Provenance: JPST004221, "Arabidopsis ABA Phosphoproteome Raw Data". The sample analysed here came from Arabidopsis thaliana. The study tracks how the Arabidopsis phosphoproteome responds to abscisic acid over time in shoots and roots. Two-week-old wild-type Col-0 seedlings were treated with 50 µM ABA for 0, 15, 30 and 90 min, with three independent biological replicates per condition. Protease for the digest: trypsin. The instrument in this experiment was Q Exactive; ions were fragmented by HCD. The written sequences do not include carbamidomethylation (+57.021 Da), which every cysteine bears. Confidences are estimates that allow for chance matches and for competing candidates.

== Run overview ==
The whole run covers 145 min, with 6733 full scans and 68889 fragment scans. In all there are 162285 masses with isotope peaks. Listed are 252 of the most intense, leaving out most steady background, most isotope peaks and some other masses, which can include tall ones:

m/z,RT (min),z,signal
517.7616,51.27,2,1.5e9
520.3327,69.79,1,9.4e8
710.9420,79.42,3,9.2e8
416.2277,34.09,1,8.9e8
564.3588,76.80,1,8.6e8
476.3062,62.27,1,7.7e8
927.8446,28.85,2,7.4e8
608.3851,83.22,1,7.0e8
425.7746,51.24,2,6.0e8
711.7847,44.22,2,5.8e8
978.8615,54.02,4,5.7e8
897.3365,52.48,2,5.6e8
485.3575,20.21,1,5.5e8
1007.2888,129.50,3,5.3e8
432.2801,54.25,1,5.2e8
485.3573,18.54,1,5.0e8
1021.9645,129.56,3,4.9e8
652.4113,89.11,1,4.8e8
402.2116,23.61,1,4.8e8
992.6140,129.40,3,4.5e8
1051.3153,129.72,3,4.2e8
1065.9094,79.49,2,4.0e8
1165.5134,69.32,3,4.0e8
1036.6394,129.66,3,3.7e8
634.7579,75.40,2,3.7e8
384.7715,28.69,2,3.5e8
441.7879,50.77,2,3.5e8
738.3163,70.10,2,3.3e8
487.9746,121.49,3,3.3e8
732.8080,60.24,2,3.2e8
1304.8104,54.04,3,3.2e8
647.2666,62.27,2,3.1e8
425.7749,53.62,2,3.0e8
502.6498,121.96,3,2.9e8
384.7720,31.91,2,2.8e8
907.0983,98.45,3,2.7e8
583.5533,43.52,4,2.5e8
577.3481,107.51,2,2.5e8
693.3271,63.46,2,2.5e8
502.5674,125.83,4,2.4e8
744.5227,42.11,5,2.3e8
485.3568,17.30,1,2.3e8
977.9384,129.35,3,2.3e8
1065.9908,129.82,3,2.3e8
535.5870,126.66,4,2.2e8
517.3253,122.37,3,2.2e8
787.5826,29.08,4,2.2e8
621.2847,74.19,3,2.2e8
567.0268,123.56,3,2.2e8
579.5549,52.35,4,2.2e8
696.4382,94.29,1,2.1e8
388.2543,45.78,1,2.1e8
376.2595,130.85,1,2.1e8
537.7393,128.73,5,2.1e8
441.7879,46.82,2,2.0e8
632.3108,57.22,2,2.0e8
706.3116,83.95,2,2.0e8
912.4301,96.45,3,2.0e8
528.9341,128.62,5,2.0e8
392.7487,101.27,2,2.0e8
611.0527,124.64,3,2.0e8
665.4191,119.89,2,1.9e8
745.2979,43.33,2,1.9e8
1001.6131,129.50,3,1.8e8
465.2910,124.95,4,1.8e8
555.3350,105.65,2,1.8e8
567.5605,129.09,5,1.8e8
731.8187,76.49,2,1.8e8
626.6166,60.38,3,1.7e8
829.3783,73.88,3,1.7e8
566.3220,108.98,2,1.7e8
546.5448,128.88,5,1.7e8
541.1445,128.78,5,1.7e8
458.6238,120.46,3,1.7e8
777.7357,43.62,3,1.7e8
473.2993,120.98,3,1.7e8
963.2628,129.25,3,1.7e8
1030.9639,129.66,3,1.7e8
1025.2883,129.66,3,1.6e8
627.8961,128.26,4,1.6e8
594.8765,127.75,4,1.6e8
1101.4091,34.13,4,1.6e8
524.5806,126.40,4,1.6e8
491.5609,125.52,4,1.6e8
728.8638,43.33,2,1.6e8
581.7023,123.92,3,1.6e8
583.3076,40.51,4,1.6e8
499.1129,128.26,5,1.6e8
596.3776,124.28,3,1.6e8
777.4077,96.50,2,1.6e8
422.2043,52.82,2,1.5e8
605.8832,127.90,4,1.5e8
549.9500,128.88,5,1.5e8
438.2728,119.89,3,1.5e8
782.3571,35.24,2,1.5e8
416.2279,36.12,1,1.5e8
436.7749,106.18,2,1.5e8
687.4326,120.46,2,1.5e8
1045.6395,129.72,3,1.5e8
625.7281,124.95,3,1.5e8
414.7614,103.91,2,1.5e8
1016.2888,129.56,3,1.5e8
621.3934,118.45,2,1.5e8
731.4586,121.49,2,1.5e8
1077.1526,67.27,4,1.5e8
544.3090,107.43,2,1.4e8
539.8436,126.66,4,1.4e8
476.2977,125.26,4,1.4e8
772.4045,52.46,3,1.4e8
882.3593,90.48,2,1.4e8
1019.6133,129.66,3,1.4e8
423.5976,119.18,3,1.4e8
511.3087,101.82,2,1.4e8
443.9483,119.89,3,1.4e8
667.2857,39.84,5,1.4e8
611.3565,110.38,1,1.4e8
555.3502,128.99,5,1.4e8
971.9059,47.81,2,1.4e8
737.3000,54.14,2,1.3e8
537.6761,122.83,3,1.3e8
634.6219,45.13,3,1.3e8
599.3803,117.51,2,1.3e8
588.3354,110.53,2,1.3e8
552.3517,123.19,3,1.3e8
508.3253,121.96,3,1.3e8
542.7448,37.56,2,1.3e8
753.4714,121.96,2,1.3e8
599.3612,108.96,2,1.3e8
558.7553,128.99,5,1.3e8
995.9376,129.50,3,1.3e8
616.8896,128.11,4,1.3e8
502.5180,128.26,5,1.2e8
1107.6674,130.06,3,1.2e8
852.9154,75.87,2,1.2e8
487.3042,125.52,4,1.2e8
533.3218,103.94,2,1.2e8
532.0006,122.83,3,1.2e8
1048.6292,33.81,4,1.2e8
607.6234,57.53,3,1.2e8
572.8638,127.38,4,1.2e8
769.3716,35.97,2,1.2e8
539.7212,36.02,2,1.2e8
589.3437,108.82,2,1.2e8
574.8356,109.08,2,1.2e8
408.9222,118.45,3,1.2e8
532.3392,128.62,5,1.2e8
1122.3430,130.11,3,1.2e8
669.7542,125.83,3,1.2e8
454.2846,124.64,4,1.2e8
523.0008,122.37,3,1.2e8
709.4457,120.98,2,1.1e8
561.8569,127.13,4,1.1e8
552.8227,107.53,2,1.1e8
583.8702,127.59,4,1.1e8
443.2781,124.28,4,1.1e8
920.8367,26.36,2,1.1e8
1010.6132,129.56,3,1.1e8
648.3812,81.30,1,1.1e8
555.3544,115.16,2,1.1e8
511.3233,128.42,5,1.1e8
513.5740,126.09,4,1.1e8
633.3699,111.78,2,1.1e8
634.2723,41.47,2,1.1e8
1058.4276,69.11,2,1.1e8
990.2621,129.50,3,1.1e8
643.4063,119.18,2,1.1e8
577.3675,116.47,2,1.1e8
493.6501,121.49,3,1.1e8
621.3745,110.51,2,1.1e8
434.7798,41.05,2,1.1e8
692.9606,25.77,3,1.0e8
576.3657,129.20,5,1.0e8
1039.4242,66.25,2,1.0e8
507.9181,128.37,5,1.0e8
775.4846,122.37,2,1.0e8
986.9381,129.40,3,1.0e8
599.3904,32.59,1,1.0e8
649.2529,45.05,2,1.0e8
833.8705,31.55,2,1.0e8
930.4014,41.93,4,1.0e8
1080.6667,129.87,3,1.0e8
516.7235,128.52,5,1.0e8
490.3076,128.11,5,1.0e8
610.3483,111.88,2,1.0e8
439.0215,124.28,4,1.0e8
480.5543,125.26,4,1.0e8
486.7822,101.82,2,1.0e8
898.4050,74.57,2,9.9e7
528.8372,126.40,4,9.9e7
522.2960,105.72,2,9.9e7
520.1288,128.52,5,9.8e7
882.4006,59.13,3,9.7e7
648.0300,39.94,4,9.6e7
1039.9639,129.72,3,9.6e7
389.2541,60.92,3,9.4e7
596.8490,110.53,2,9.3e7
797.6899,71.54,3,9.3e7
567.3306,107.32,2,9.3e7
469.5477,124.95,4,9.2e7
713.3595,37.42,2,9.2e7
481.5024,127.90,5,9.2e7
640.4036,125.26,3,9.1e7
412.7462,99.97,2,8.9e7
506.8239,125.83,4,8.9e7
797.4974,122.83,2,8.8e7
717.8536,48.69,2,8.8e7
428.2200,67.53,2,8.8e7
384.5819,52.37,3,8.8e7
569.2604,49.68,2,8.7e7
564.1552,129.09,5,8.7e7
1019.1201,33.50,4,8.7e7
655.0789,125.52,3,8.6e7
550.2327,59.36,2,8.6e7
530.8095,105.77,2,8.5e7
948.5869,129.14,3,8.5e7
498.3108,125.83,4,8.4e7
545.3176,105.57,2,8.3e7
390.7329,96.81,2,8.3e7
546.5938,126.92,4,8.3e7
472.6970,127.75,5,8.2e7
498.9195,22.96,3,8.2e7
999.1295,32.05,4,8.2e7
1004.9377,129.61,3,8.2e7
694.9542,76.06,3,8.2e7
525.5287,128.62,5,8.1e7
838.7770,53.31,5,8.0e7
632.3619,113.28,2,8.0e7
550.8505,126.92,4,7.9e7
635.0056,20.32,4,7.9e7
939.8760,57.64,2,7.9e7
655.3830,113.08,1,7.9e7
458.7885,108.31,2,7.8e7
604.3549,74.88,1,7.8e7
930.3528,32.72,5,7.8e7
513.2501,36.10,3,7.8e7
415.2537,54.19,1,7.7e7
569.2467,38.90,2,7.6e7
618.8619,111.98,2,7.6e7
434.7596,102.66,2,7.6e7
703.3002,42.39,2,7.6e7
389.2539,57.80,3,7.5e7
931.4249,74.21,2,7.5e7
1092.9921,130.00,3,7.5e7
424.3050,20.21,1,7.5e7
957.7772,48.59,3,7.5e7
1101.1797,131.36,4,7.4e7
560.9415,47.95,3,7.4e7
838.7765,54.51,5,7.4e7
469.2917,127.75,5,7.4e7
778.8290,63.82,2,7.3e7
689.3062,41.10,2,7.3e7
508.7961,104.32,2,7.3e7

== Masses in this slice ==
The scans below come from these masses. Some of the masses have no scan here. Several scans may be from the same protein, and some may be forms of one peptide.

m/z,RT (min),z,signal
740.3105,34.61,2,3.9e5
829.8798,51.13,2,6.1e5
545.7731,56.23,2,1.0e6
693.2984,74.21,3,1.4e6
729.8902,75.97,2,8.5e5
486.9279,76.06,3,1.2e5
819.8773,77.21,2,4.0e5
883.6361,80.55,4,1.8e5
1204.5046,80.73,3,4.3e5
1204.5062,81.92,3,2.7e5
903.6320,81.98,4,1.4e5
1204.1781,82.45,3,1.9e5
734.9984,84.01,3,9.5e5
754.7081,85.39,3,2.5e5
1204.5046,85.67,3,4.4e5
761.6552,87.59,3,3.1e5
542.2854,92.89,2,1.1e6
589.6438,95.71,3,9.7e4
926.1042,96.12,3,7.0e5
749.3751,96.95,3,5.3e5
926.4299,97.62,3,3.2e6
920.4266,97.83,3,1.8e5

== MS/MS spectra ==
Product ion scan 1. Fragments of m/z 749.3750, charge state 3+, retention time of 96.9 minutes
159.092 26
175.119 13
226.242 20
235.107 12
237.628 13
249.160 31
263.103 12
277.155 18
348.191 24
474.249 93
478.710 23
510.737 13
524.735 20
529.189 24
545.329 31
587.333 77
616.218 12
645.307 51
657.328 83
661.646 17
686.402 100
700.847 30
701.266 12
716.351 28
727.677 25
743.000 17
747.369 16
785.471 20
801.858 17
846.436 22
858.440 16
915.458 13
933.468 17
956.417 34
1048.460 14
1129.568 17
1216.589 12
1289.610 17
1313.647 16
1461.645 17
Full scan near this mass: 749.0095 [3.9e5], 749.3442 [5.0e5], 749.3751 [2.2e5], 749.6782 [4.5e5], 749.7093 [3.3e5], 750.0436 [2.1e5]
Sequence: YIAVGNEVSPSN[Deamidated]GGDVVLPAMR (very likely, 95%)
Peak annotations:
mz,ion
175.12,y1
474.25,y4
237.63,y4++
587.33,y5
686.40,y6
785.47,y7
1129.57,y11
1216.59,y12
1313.65,y13
657.33,y13++
700.85,y14++
277.16,b2
348.19,b3
747.37,b7
846.44,b8
933.47,b9
1289.61,b13
1461.65,b15
915.46,b9-H2O
249.16,a2
529.19,int PSN[Deamidated]GGD

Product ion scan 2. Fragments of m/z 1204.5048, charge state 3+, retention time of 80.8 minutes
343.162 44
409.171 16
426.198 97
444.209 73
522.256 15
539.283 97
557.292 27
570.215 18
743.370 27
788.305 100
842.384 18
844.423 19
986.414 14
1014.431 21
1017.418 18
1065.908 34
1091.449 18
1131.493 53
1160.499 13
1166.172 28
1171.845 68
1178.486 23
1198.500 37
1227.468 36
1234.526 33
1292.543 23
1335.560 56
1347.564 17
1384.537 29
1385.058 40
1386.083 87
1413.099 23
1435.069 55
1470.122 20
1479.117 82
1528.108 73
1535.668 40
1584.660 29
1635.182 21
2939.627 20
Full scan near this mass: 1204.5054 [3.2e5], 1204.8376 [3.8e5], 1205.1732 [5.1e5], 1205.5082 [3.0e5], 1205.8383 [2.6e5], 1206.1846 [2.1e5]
Sequence: DNLTLWTSDIS[Phospho]EEGGDDAHKTN[Deamidated]GSAKPGAGGDDAE (very likely, 90%)
Peak annotations:
mz,ion
788.31,y9
1131.49,y13
1347.56,y15
842.38,y18++
1014.43,y22++
1384.54,y28++
1435.07,y29++
1528.11,y30++
1635.18,y32++
343.16,b3
444.21,b4
557.29,b5
743.37,b6
844.42,b7
1584.66,b13
1234.53,y26-H3PO4++
1335.56,y28-H3PO4++
1386.08,y29-H3PO4++
1479.12,y30-H3PO4++
1535.67,y31-H3PO4++
426.20,b4-H2O
539.28,b5-H2O
1171.85,parent-H3PO4+++
1198.50,parent-H2O+++

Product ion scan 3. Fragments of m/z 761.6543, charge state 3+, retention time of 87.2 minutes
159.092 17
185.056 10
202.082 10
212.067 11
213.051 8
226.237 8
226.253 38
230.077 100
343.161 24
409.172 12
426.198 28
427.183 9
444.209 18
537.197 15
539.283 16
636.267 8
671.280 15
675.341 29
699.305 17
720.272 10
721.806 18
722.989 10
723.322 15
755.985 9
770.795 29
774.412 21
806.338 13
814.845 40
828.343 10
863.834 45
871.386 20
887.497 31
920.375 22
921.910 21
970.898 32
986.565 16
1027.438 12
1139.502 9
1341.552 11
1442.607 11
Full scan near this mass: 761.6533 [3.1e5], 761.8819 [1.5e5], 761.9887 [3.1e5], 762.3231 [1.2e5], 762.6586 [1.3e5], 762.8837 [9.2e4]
Relative to scan 2, the neutral mass is about 1328.55 Da lighter. Shared peaks include that scan's b3 and b4. Moved by the same mass, divided by the ion's charge: scan 2's y28++ to 720.27 (y13++ here), y29++ to 770.80 (y14++ here), y30++ to 863.83 (y15++ here), y32++ to 970.90 (y17++ here).
Sequence: DNLTLWTSDIS[Phospho]EEGGDDAHK (likely, 75%); or DNLTLWTS[Phospho]DISEEGGDDAHK (long shot, 15%)
These differ only in where the modification sits.
Peak annotations, assuming the first:
mz,ion
699.31,y7
828.34,y8
720.27,y13++
770.80,y14++
863.83,y15++
920.38,y16++
970.90,y17++
1027.44,y18++
230.08,b2
343.16,b3
444.21,b4
1139.50,y11-H3PO4
1341.55,y13-H3PO4
671.28,y13-H3PO4++
1442.61,y14-H3PO4
721.81,y14-H3PO4++
814.85,y15-H3PO4++
871.39,y16-H3PO4++
921.91,y17-H3PO4++
212.07,b2-H2O
213.05,b2-NH3
426.20,b4-H2O
427.18,b4-NH3
539.28,b5-H2O
202.08,a2
159.09,W immonium

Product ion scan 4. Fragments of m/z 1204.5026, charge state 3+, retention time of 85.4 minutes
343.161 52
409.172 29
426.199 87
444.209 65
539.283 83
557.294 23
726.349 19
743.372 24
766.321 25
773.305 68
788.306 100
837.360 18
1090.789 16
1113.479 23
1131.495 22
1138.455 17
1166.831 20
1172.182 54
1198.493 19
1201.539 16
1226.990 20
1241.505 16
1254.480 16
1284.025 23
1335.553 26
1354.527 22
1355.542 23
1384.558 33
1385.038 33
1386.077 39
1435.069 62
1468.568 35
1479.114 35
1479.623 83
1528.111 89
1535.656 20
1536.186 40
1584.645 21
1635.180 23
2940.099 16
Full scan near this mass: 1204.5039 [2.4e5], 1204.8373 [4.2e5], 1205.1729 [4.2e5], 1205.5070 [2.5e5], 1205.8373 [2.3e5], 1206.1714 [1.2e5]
The same precursor as scan 2, but 5 min later. A modification may sit on another residue here, which would move the fragments between the two sites. Shared peaks include scan 2's b6, b13, y9, y13, y28++, y29++, y30++ and y32++.
Sequence: DNLTLWTS[Phospho]DISEEGGDDAHKTN[Deamidated]GSAKPGAGGDDAE (toss-up, 60%)
Peak annotations:
mz,ion
788.31,y9
1131.50,y13
1384.56,y28++
1435.07,y29++
1528.11,y30++
1635.18,y32++
343.16,b3
444.21,b4
557.29,b5
743.37,b6
1584.65,b13
1113.48,y13-H2O
1335.55,y28-H3PO4++
1386.08,y29-H3PO4++
1479.11,y30-H3PO4++
1535.66,y31-H3PO4++
426.20,b4-H2O
539.28,b5-H2O
726.35,b6-NH3
1198.49,parent-H2O+++
1479.62,y30-H3PO4++ iso1

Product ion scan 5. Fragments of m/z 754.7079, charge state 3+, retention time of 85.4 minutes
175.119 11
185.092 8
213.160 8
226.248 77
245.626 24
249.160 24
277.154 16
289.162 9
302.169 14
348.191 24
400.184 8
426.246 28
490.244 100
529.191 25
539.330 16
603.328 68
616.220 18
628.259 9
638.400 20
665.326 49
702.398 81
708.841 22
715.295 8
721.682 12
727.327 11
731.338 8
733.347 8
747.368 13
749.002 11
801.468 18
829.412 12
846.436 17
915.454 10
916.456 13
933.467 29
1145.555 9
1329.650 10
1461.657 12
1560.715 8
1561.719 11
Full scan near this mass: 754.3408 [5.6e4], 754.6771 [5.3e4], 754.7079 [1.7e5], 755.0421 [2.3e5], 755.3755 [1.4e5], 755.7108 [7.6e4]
Against scan 1, this peptide measures about 16.00 Da heavier. Recurring here: scan 1's b2, b3, b7, b8, b9, b15 and y1. Moved by the same mass, divided by the ion's charge: that scan's y4 to 490.24, y4++ to 245.63, y5 to 603.33, y6 to 702.40, y7 to 801.47.
Sequence: YIAVGNEVSPSN[Deamidated]GGDVVLPAM[Oxidation]R (very likely, 95%)
Peak annotations:
mz,ion
175.12,y1
490.24,y4
245.63,y4++
603.33,y5
302.17,y5++
702.40,y6
801.47,y7
1145.56,y11
1329.65,y13
665.33,y13++
708.84,y14++
277.15,b2
348.19,b3
747.37,b7
846.44,b8
933.47,b9
1461.66,b15
1560.72,b16
426.25,y4-CH4SO
539.33,y5-CH4SO
638.40,y6-CH4SO
829.41,b8-NH3
915.45,b9-H2O
249.16,a2
185.09,int SP
213.16,int VL
400.18,int VGNE
529.19,int PSN[Deamidated]GGD
1561.72,b16 iso1

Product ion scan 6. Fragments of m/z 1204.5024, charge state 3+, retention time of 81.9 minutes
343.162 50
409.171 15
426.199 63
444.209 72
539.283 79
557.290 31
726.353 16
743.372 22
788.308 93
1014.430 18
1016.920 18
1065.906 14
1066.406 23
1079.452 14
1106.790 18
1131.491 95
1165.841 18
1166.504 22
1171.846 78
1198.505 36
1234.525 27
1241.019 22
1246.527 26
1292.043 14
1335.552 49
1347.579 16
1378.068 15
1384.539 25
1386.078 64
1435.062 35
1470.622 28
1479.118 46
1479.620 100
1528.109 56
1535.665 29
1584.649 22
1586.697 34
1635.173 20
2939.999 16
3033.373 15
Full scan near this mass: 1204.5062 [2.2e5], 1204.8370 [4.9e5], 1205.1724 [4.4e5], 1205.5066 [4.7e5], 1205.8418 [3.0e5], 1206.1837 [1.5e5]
The same precursor as scan 2. A modification may sit on another residue here, which would move the fragments between the two sites. Shared peaks include that scan's y9, y13, y15, y22++, y28++, y29++, y30++ and y32++.
Sequence: DNLTLWTS[Phospho]DISEEGGDDAHKTN[Deamidated]GSAKPGAGGDDAE (very likely, 90%)
Peak annotations:
mz,ion
788.31,y9
1131.49,y13
1246.53,y14
1347.58,y15
1014.43,y22++
1384.54,y28++
1435.06,y29++
1528.11,y30++
1635.17,y32++
343.16,b3
444.21,b4
557.29,b5
743.37,b6
1584.65,b13
1241.02,b22++
1234.53,y26-H2O++
1292.04,y27-H2O++
1335.55,y28-H3PO4++
1386.08,y29-H3PO4++
1479.12,y30-H3PO4++
1535.67,y31-H3PO4++
426.20,b4-H2O
539.28,b5-H2O
726.35,b6-NH3
1171.85,parent-H3PO4+++
1198.51,parent-H2O+++
1479.62,y30-H3PO4++ iso1

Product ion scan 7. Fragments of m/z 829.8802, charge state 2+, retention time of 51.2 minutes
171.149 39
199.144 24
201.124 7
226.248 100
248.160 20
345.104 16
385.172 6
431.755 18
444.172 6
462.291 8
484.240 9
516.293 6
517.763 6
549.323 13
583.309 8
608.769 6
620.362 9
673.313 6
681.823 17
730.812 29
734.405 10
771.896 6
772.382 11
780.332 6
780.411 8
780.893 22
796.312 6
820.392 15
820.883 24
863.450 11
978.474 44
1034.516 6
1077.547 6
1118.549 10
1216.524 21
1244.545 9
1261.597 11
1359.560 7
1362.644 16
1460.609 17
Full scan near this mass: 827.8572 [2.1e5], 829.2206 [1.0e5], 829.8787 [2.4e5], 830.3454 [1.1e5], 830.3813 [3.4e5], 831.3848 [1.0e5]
Sequence: VVTDS[Phospho]VDENASTITK (near certain, 98%)
Peak annotations:
mz,ion
248.16,y2
462.29,y4
549.32,y5
620.36,y6
734.41,y7
863.45,y8
978.47,y9
1077.55,y10
1244.55,y11
1359.56,y12
1460.61,y13
730.81,y13++
199.14,b2
796.31,b7
1261.60,y12-H3PO4
1362.64,y13-H3PO4
681.82,y13-H3PO4++
484.24,b5-H3PO4
583.31,b6-H3PO4
171.15,a2
780.89,parent-H3PO4++
820.88,parent-H2O++
201.12,int VT

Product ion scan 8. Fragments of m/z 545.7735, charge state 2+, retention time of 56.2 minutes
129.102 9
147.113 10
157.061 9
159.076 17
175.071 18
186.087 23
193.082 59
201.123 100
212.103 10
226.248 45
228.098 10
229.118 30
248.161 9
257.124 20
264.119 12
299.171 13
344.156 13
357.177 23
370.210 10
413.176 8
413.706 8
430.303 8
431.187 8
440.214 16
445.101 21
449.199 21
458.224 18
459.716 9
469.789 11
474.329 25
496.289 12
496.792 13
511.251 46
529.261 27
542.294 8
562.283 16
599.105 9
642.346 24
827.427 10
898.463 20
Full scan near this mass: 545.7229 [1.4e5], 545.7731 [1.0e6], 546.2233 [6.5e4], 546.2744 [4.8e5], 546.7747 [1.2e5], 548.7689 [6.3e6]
Sequence: DIQTALGQASS (near certain, 99%)
Peak annotations:
mz,ion
193.08,y2
264.12,y3
449.20,y5
562.28,y6
229.12,b2
357.18,b3
458.22,b4
529.26,b5
642.35,b6
827.43,b8
898.46,b9
175.07,y2-H2O
431.19,y5-H2O
440.21,b4-H2O
511.25,b5-H2O
201.12,a2
159.08,int AS
186.09,int GQ
257.12,int GQA
299.17,int LGQ
344.16,int GQAS
370.21,int ALGQ

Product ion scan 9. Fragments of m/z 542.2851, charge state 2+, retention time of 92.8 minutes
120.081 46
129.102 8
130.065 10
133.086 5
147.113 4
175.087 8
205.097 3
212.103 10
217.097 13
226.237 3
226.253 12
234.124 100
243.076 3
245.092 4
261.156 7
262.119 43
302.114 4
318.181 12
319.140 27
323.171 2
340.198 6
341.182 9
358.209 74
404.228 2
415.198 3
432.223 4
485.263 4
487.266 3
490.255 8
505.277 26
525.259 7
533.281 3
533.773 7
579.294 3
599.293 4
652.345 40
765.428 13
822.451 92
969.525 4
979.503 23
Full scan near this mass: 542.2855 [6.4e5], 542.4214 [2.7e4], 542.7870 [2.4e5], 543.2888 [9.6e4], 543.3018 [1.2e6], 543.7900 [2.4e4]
Sequence: NFGLFFPNK (near certain, 99%)
Peak annotations:
mz,ion
147.11,y1
261.16,y2
358.21,y3
505.28,y4
652.35,y5
765.43,y6
822.45,y7
969.53,y8
485.26,y8++
262.12,b2
319.14,b3
432.22,b4
579.29,b5
129.10,y1-H2O
340.20,y3-H2O
341.18,y3-NH3
487.27,y4-H2O
245.09,b2-NH3
302.11,b3-NH3
415.20,b4-NH3
234.12,a2
404.23,a4
533.28,parent-H2O++
533.77,parent-NH3++
205.10,int FG
212.10,int PN
318.18,int FGL
120.08,F immonium

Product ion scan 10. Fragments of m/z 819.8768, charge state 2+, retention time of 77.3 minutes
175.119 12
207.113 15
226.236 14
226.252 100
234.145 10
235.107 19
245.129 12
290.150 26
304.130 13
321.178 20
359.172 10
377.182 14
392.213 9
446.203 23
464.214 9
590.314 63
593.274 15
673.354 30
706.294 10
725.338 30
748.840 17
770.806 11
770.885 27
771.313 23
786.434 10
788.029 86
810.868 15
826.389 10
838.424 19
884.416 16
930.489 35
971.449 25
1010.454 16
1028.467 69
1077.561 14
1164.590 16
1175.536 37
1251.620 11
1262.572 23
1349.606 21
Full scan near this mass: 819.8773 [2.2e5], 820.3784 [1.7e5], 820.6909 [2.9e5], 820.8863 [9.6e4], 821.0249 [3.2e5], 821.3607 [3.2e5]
Sequence: AAFSSFGSIT[Phospho]PTASSK (near certain, 99%)
Peak annotations:
mz,ion
234.15,y2
321.18,y3
392.21,y4
590.31,y6
884.42,y8
971.45,y9
1028.47,y10
1175.54,y11
1262.57,y12
1349.61,y13
748.84,y14++
290.15,b3
377.18,b4
464.21,b5
673.35,y7-H3PO4
786.43,y8-H3PO4
930.49,y10-H3PO4
1010.45,y10-H2O
1077.56,y11-H3PO4
1164.59,y12-H3PO4
1251.62,y13-H3PO4
359.17,b4-H2O
446.20,b5-H2O
593.27,b6-H2O
770.89,parent-H3PO4++
810.87,parent-H2O++
207.11,int FS-CO
235.11,int FS

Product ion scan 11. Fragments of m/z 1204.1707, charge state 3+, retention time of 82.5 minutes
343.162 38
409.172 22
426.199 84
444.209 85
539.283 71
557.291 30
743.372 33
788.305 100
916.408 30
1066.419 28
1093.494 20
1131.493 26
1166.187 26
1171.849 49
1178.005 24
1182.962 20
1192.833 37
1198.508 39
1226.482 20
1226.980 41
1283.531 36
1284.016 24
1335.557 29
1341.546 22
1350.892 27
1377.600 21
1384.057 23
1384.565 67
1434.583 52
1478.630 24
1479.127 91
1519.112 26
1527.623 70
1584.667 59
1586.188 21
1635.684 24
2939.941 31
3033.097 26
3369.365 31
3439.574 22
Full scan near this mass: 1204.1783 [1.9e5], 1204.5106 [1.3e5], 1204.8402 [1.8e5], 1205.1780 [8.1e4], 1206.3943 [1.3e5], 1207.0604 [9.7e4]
Relative to scan 6, this peptide measures about 1.00 Da lighter. Recurring here: scan 6's b3, b4, b5, b6, y9 and y13. Moved by the same mass, divided by the ion's charge: that scan's y28++ to 1384.06, y29++ to 1434.58, y30++ to 1527.62.
Sequence: DNLTLWTSDISEEGGDDAHKT[Phospho]NGSAKPGAGGDDAE (toss-up, 60%); or DNLTLWTSDIS[Phospho]EEGGDDAHKTNGSAKPGAGGDDAE (long shot, 20%)
These differ only in where the modification sits.
Peak annotations, assuming the first:
mz,ion
788.31,y9
916.41,y10
1131.49,y13
1182.96,y24++
1226.48,y25++
1384.06,y28++
1434.58,y29++
1527.62,y30++
343.16,b3
444.21,b4
557.29,b5
743.37,b6
1478.63,y30-H3PO4++
1519.11,y30-NH3++
426.20,b4-H2O
539.28,b5-H2O
1198.51,parent-NH3+++
1226.98,y25++ iso1
1384.57,y28++ iso1

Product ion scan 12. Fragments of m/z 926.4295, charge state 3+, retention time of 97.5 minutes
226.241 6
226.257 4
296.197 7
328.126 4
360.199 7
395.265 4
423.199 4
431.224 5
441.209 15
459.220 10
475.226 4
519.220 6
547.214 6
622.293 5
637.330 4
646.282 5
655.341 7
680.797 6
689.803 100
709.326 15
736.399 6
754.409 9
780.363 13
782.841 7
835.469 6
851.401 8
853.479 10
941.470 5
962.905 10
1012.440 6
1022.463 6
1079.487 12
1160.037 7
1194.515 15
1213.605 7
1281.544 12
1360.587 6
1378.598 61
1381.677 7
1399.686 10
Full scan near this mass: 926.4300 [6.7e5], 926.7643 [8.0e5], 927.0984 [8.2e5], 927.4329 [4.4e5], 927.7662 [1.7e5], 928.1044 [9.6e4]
Sequence: SGGGSLPVVVSESGWPSN[Deamidated]GGNAASFDNAR (near certain, 99%)
Peak annotations:
mz,ion
360.20,y3
475.23,y4
622.29,y5
709.33,y6
780.36,y7
851.40,y8
1022.46,y10
1079.49,y11
1194.52,y12
1281.54,y13
1378.60,y14
689.80,y14++
782.84,y15++
962.91,y19++
1012.44,y20++
1160.04,y23++
459.22,b6
655.34,b8
754.41,b9
853.48,b10
1213.61,b14
1399.69,b15
1360.59,y14-H2O
680.80,y14-H2O++
328.13,b5-H2O
441.21,b6-H2O
637.33,b8-H2O
736.40,b9-H2O
835.47,b10-H2O
1381.68,b15-H2O
431.22,a6
296.20,int PVV
395.27,int PVVV

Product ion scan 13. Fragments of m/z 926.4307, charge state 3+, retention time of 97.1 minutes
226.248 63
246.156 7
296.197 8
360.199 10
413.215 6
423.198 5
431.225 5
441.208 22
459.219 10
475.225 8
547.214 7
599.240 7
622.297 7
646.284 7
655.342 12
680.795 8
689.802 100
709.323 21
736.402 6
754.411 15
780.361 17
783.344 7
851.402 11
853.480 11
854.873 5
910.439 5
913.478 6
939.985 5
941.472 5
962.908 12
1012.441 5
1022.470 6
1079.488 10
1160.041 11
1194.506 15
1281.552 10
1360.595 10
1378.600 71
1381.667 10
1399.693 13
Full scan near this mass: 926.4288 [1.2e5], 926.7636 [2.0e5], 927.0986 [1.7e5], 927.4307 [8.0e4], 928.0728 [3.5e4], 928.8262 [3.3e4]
The same precursor as scan 12 and at about the same time. Shared peaks include that scan's y11, y12, y13, y14, y14++, y19++, y20++ and y23++.
Sequence: SGGGSLPVVVSESGWPSN[Deamidated]GGNAASFDNAR (near certain, 99%)
Peak annotations:
mz,ion
246.16,y2
360.20,y3
475.23,y4
622.30,y5
709.32,y6
780.36,y7
851.40,y8
1022.47,y10
1079.49,y11
1194.51,y12
1281.55,y13
1378.60,y14
689.80,y14++
854.87,y17++
962.91,y19++
1012.44,y20++
1160.04,y23++
459.22,b6
655.34,b8
754.41,b9
853.48,b10
1399.69,b15
1360.60,y14-H2O
680.80,y14-H2O++
441.21,b6-H2O
736.40,b9-H2O
1381.67,b15-H2O
431.23,a6
296.20,int PVV

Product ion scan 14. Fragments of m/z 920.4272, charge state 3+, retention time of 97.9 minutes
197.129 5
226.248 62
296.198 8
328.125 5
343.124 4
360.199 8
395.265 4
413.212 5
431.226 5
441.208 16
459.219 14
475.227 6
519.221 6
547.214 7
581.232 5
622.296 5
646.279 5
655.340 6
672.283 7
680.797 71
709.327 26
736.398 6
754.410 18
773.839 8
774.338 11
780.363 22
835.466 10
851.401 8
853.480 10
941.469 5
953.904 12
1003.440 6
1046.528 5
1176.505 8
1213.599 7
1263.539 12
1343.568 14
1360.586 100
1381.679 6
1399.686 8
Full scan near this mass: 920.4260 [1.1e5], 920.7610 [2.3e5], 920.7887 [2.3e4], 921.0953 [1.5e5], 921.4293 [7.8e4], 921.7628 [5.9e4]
Sequence: SGGGSLPVVVSESGWPSN[Ammonia-loss]GGNAASFDNAR (toss-up, 40%); or SGGGSLPVVVSESGWPSNGGN[Ammonia-loss]AASFDNAR (long shot, 30%)
These differ only in where the modification sits.
Peak annotations, assuming the first:
mz,ion
360.20,y3
475.23,y4
622.30,y5
709.33,y6
780.36,y7
851.40,y8
1176.51,y12
1263.54,y13
1360.59,y14
680.80,y14++
773.84,y15++
953.90,y19++
1003.44,y20++
459.22,b6
655.34,b8
754.41,b9
853.48,b10
1213.60,b14
1399.69,b15
1343.57,y14-NH3
672.28,y14-NH3++
328.13,b5-H2O
441.21,b6-H2O
736.40,b9-H2O
835.47,b10-H2O
1381.68,b15-H2O
431.23,a6
197.13,int PV
296.20,int PVV
395.27,int PVVV
774.34,y15++ iso1

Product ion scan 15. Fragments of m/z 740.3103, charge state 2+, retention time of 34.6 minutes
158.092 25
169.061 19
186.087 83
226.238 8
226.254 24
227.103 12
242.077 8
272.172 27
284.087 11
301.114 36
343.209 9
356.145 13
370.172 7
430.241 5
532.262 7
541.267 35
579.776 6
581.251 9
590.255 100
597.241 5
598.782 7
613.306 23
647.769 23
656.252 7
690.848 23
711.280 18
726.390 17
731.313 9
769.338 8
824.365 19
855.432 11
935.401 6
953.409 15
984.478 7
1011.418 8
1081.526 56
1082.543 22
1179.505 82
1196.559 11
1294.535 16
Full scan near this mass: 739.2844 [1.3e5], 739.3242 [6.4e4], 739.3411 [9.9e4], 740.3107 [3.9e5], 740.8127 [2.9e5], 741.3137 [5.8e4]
Sequence: NADPEEINS[Phospho]SAPR (very likely, 90%); or NADPEEINSS[Phospho]APR (long shot, 10%)
These differ only in where the modification sits.
Peak annotations, assuming the first:
mz,ion
272.17,y2
343.21,y3
430.24,y4
597.24,y5
711.28,y6
356.15,y6++
824.37,y7
953.41,y8
1179.51,y10
590.26,y10++
1294.54,y11
647.77,y11++
186.09,b2
301.11,b3
656.25,b6
769.34,b7
613.31,y6-H3PO4
726.39,y7-H3PO4
855.43,y8-H3PO4
935.40,y8-H2O
984.48,y9-H3PO4
1081.53,y10-H3PO4
541.27,y10-H3PO4++
581.25,y10-H2O++
1196.56,y11-H3PO4
598.78,y11-H3PO4++
169.06,b2-NH3
284.09,b3-NH3
158.09,a2
227.10,int PE

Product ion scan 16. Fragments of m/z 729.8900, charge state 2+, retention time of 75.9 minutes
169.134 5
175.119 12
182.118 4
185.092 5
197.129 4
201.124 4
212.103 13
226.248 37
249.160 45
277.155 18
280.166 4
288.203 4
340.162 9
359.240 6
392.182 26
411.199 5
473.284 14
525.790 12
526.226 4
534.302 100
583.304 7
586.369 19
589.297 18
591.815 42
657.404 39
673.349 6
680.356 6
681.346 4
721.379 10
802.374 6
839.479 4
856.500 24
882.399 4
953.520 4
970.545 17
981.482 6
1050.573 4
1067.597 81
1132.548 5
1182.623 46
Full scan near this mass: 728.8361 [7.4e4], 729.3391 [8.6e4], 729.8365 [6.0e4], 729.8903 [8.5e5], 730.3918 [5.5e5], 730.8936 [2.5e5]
Sequence: LYDPNQAALNALR (near certain, 99%)
Peak annotations:
mz,ion
175.12,y1
288.20,y2
359.24,y3
473.28,y4
586.37,y5
657.40,y6
856.50,y8
970.55,y9
1067.60,y10
534.30,y10++
1182.62,y11
591.82,y11++
673.35,y12++
277.16,b2
392.18,b3
802.37,b7
839.48,y8-NH3
953.52,y9-NH3
1050.57,y10-NH3
525.79,y10-NH3++
583.30,y11-NH3++
249.16,a2
721.38,parent-NH3++
212.10,int PN
340.16,int PNQ
411.20,int PNQA

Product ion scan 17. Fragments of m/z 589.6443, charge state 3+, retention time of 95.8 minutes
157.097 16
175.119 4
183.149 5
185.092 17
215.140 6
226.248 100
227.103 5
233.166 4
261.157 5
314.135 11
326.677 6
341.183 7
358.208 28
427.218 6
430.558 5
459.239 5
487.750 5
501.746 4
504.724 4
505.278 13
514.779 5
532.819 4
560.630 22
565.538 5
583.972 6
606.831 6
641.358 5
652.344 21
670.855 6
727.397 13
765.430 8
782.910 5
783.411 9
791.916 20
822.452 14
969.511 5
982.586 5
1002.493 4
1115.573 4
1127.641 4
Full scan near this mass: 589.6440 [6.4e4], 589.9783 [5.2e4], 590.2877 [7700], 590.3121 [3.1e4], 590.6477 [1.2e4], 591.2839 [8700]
Against scan 9, this peptide measures about 683.36 Da heavier. The peaks in common include that scan's y2, y3, y4, y5, y6, y7 and y8. Shifted by that mass: scan 9's b3 to 1002.49 (b9 here), b4 to 1115.57 (b10 here).
Sequence: SPEIEKNFGLFFPNK (near certain, 99%)
Peak annotations:
mz,ion
261.16,y2
358.21,y3
505.28,y4
652.34,y5
326.68,y5++
765.43,y6
822.45,y7
969.51,y8
670.86,y11++
727.40,y12++
791.92,y13++
560.63,y14+++
185.09,b2
314.14,b3
427.22,b4
1002.49,b9
501.75,b9++
1115.57,b10
341.18,y3-NH3
782.91,y13-H2O++
783.41,y13-NH3++
157.10,a2
583.97,parent-NH3+++
227.10,int PE

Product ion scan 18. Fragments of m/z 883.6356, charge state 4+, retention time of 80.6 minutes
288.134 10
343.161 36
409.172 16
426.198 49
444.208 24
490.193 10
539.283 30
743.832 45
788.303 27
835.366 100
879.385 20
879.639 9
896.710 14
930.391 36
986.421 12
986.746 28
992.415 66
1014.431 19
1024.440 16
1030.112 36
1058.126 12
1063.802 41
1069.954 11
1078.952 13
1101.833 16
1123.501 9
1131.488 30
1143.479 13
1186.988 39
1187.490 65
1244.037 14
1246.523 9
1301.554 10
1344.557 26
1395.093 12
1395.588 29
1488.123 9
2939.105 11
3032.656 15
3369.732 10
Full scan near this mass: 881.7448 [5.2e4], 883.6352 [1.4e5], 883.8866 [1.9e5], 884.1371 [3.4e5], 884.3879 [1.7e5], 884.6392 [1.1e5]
Against scan 6, the neutral mass is about 79.97 Da lighter. Shared peaks include that scan's b3, b4, y9, y13, y14 and y22++. Moved by the same mass, divided by the ion's charge: that scan's y28++ to 1344.56, y29++ to 1395.09, y30++ to 1488.12.
Sequence: DNLTLWTSDISEEGGDDAHKTN[Deamidated]GSAKPGAGGDDAE (very likely, 85%)
Peak annotations:
mz,ion
788.30,y9
1131.49,y13
1246.52,y14
1014.43,y22++
1078.95,y23++
1143.48,y24++
1186.99,y25++
1344.56,y28++
896.71,y28+++
1395.09,y29++
930.39,y29+++
1488.12,y30++
992.42,y30+++
1030.11,y31+++
1063.80,y32+++
343.16,b3
444.21,b4
1069.95,y23-H2O++
426.20,b4-H2O
539.28,b5-H2O
879.39,parent-NH3++++
288.13,int WT
490.19,int WTSD
879.64,parent-NH3++++ iso1
1187.49,y25++ iso1
1395.59,y29++ iso1

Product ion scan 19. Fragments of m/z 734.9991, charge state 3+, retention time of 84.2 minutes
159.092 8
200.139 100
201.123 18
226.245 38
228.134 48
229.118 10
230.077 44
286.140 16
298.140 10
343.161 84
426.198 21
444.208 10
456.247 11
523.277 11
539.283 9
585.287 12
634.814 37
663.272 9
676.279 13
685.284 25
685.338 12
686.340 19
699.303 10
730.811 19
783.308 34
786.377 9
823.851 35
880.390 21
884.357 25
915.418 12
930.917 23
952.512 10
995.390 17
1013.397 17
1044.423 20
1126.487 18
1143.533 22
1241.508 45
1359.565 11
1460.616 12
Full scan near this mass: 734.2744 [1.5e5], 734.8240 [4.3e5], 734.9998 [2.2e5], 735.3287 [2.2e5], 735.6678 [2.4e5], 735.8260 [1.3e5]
Against scan 18, the neutral mass is about 1328.54 Da lighter. Recurring here: that scan's b3 and b4. Moved by the same mass, divided by the ion's charge: scan 18's y29++ to 730.81 (y14++ here), y30++ to 823.85 (y15++ here).
Sequence: DNLTLWTSDISEEGGDDAHK (very likely, 90%)
Peak annotations:
mz,ion
699.30,y7
1044.42,y10
1359.57,y13
1460.62,y14
730.81,y14++
823.85,y15++
880.39,y16++
930.92,y17++
230.08,b2
343.16,b3
444.21,b4
426.20,b4-H2O
539.28,b5-H2O
159.09,W immonium

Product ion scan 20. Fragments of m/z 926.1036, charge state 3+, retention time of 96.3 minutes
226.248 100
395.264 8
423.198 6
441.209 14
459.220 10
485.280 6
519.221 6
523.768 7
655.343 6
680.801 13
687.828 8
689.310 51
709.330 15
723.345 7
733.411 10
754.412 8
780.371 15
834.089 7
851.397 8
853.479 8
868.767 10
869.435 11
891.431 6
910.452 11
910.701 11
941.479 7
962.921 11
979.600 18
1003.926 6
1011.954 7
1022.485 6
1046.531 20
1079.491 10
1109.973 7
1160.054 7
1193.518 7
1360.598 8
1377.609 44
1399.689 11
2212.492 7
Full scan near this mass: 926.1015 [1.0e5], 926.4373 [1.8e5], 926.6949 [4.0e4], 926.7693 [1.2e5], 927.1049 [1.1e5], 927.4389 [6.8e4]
Relative to scan 12, the neutral mass is about 0.98 Da lighter. Shared peaks include scan 12's b9, b10, b15, y6, y7, y8, y10 and y11. Shifted by that mass, divided by the ion's charge: that scan's y12 to 1193.52, y14 to 1377.61, y14++ to 689.31, y20++ to 1011.95.
Sequence: SGGGSLPVVVSESGWPSNGGNAASFDNAR (very likely, 90%)
Peak annotations:
mz,ion
709.33,y6
780.37,y7
851.40,y8
1022.49,y10
1079.49,y11
1193.52,y12
1377.61,y14
689.31,y14++
1011.95,y20++
459.22,b6
655.34,b8
754.41,b9
853.48,b10
1399.69,b15
1360.60,y14-NH3
680.80,y14-NH3++
441.21,b6-H2O
395.26,int PVVV

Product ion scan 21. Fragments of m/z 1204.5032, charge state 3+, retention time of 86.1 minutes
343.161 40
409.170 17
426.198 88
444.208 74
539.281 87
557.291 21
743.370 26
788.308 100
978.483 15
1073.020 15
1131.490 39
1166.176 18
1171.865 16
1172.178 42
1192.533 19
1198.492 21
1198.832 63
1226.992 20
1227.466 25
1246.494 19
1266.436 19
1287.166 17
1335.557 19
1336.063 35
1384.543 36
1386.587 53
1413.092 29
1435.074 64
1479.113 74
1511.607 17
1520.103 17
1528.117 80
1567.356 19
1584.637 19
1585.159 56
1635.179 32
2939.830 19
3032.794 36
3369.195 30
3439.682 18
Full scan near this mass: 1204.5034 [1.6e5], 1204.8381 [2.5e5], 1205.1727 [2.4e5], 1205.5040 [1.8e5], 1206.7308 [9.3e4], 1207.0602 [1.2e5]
Same precursor as scan 6, but 4 min later. A modification may sit on another residue here, which would move the fragments between the two sites. Recurring here: scan 6's b5, b6, b13, y9, y13, y29++, y30++ and y32++.
Sequence: DNLTLWT[Phospho]SDISEEGGDDAHKTN[Deamidated]GSAKPGAGGDDAE (toss-up, 60%)
Peak annotations:
mz,ion
788.31,y9
1131.49,y13
1246.49,y14
1435.07,y29++
1528.12,y30++
1635.18,y32++
343.16,b3
444.21,b4
557.29,b5
743.37,b6
1584.64,b13
1335.56,y28-H2O++
1336.06,y28-NH3++
1479.11,y30-H3PO4++
426.20,b4-H2O
539.28,b5-H2O
1171.87,parent-H3PO4+++
1198.49,parent-H2O+++
1198.83,parent-NH3+++

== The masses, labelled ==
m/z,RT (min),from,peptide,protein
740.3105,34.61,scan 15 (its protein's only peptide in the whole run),NADPEEINS[Phospho]SAPR (site uncertain),VRN1 (rests on one peptide)
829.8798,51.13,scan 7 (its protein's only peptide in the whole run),VVTDS[Phospho]VDENASTITK,hypothetical protein (A0A7G2FIW1) (rests on one peptide)
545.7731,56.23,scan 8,DIQTALGQASS,GPX2
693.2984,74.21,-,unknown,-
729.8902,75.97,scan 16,LYDPNQAALNALR,At4g16260
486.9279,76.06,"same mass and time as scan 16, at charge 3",LYDPNQAALNALR,At4g16260
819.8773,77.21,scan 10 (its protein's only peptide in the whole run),AAFSSFGSIT[Phospho]PTASSK,NEDD1 (rests on one peptide)
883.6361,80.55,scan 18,DNLTLWTSDISEEGGDDAHKTN[Deamidated]GSAKPGAGGDDAE,phosphoenolpyruvate carboxylase (A0A7G2EJX0)
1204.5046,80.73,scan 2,DNLTLWTSDIS[Phospho]EEGGDDAHKTN[Deamidated]GSAKPGAGGDDAE,phosphoenolpyruvate carboxylase (A0A7G2EJX0)
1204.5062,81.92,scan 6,DNLTLWTS[Phospho]DISEEGGDDAHKTN[Deamidated]GSAKPGAGGDDAE,phosphoenolpyruvate carboxylase (A0A7G2EJX0)
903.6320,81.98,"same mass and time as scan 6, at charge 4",DNLTLWTS[Phospho]DISEEGGDDAHKTN[Deamidated]GSAKPGAGGDDAE,phosphoenolpyruvate carboxylase (A0A7G2EJX0)
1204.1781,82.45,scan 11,DNLTLWTSDISEEGGDDAHKT[Phospho]NGSAKPGAGGDDAE (site uncertain),phosphoenolpyruvate carboxylase (A0A7G2EJX0)
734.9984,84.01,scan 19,DNLTLWTSDISEEGGDDAHK,phosphoenolpyruvate carboxylase (A0A7G2EJX0)
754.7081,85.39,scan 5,YIAVGNEVSPSN[Deamidated]GGDVVLPAM[Oxidation]R,At4g16260
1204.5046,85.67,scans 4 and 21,DNLTLWTS[Phospho]DISEEGGDDAHKTN[Deamidated]GSAKPGAGGDDAE (uncertain),"phosphoenolpyruvate carboxylase (A0A7G2EJX0), if the peptide is right"
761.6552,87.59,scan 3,DNLTLWTSDIS[Phospho]EEGGDDAHK (site uncertain),phosphoenolpyruvate carboxylase (A0A7G2EJX0)
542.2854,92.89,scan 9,NFGLFFPNK,At4g16260
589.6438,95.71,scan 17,SPEIEKNFGLFFPNK,At4g16260
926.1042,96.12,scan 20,SGGGSLPVVVSESGWPSNGGNAASFDNAR,At4g16260
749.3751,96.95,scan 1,YIAVGNEVSPSN[Deamidated]GGDVVLPAMR,At4g16260
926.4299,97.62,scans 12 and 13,SGGGSLPVVVSESGWPSN[Deamidated]GGNAASFDNAR,At4g16260
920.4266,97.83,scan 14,SGGGSLPVVVSESGWPSN[Ammonia-loss]GGNAASFDNAR (only a guess),"At4g16260, if the peptide is right"

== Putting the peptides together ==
- Scans 1, 5, 9, 12, 13, 16, 17 and 20: 5 peptides of Probable glucan endo-1,3-beta-glucosidase At4g16260 (At4g16260, Q8VZJ2). These scans cover residues 55-67, 110-131, 246-274 and 312-326 of its 344 residues. Scan 14 may belong here too.
- Scans 2, 3, 6, 11, 18 and 19: 2 peptides of phosphoenolpyruvate carboxylase (AT9943_LOCUS9249, A0A7G2EJX0). These scans cover residues 1187-1221 of its 1221 residues. Scans 4 and 21 may belong here too.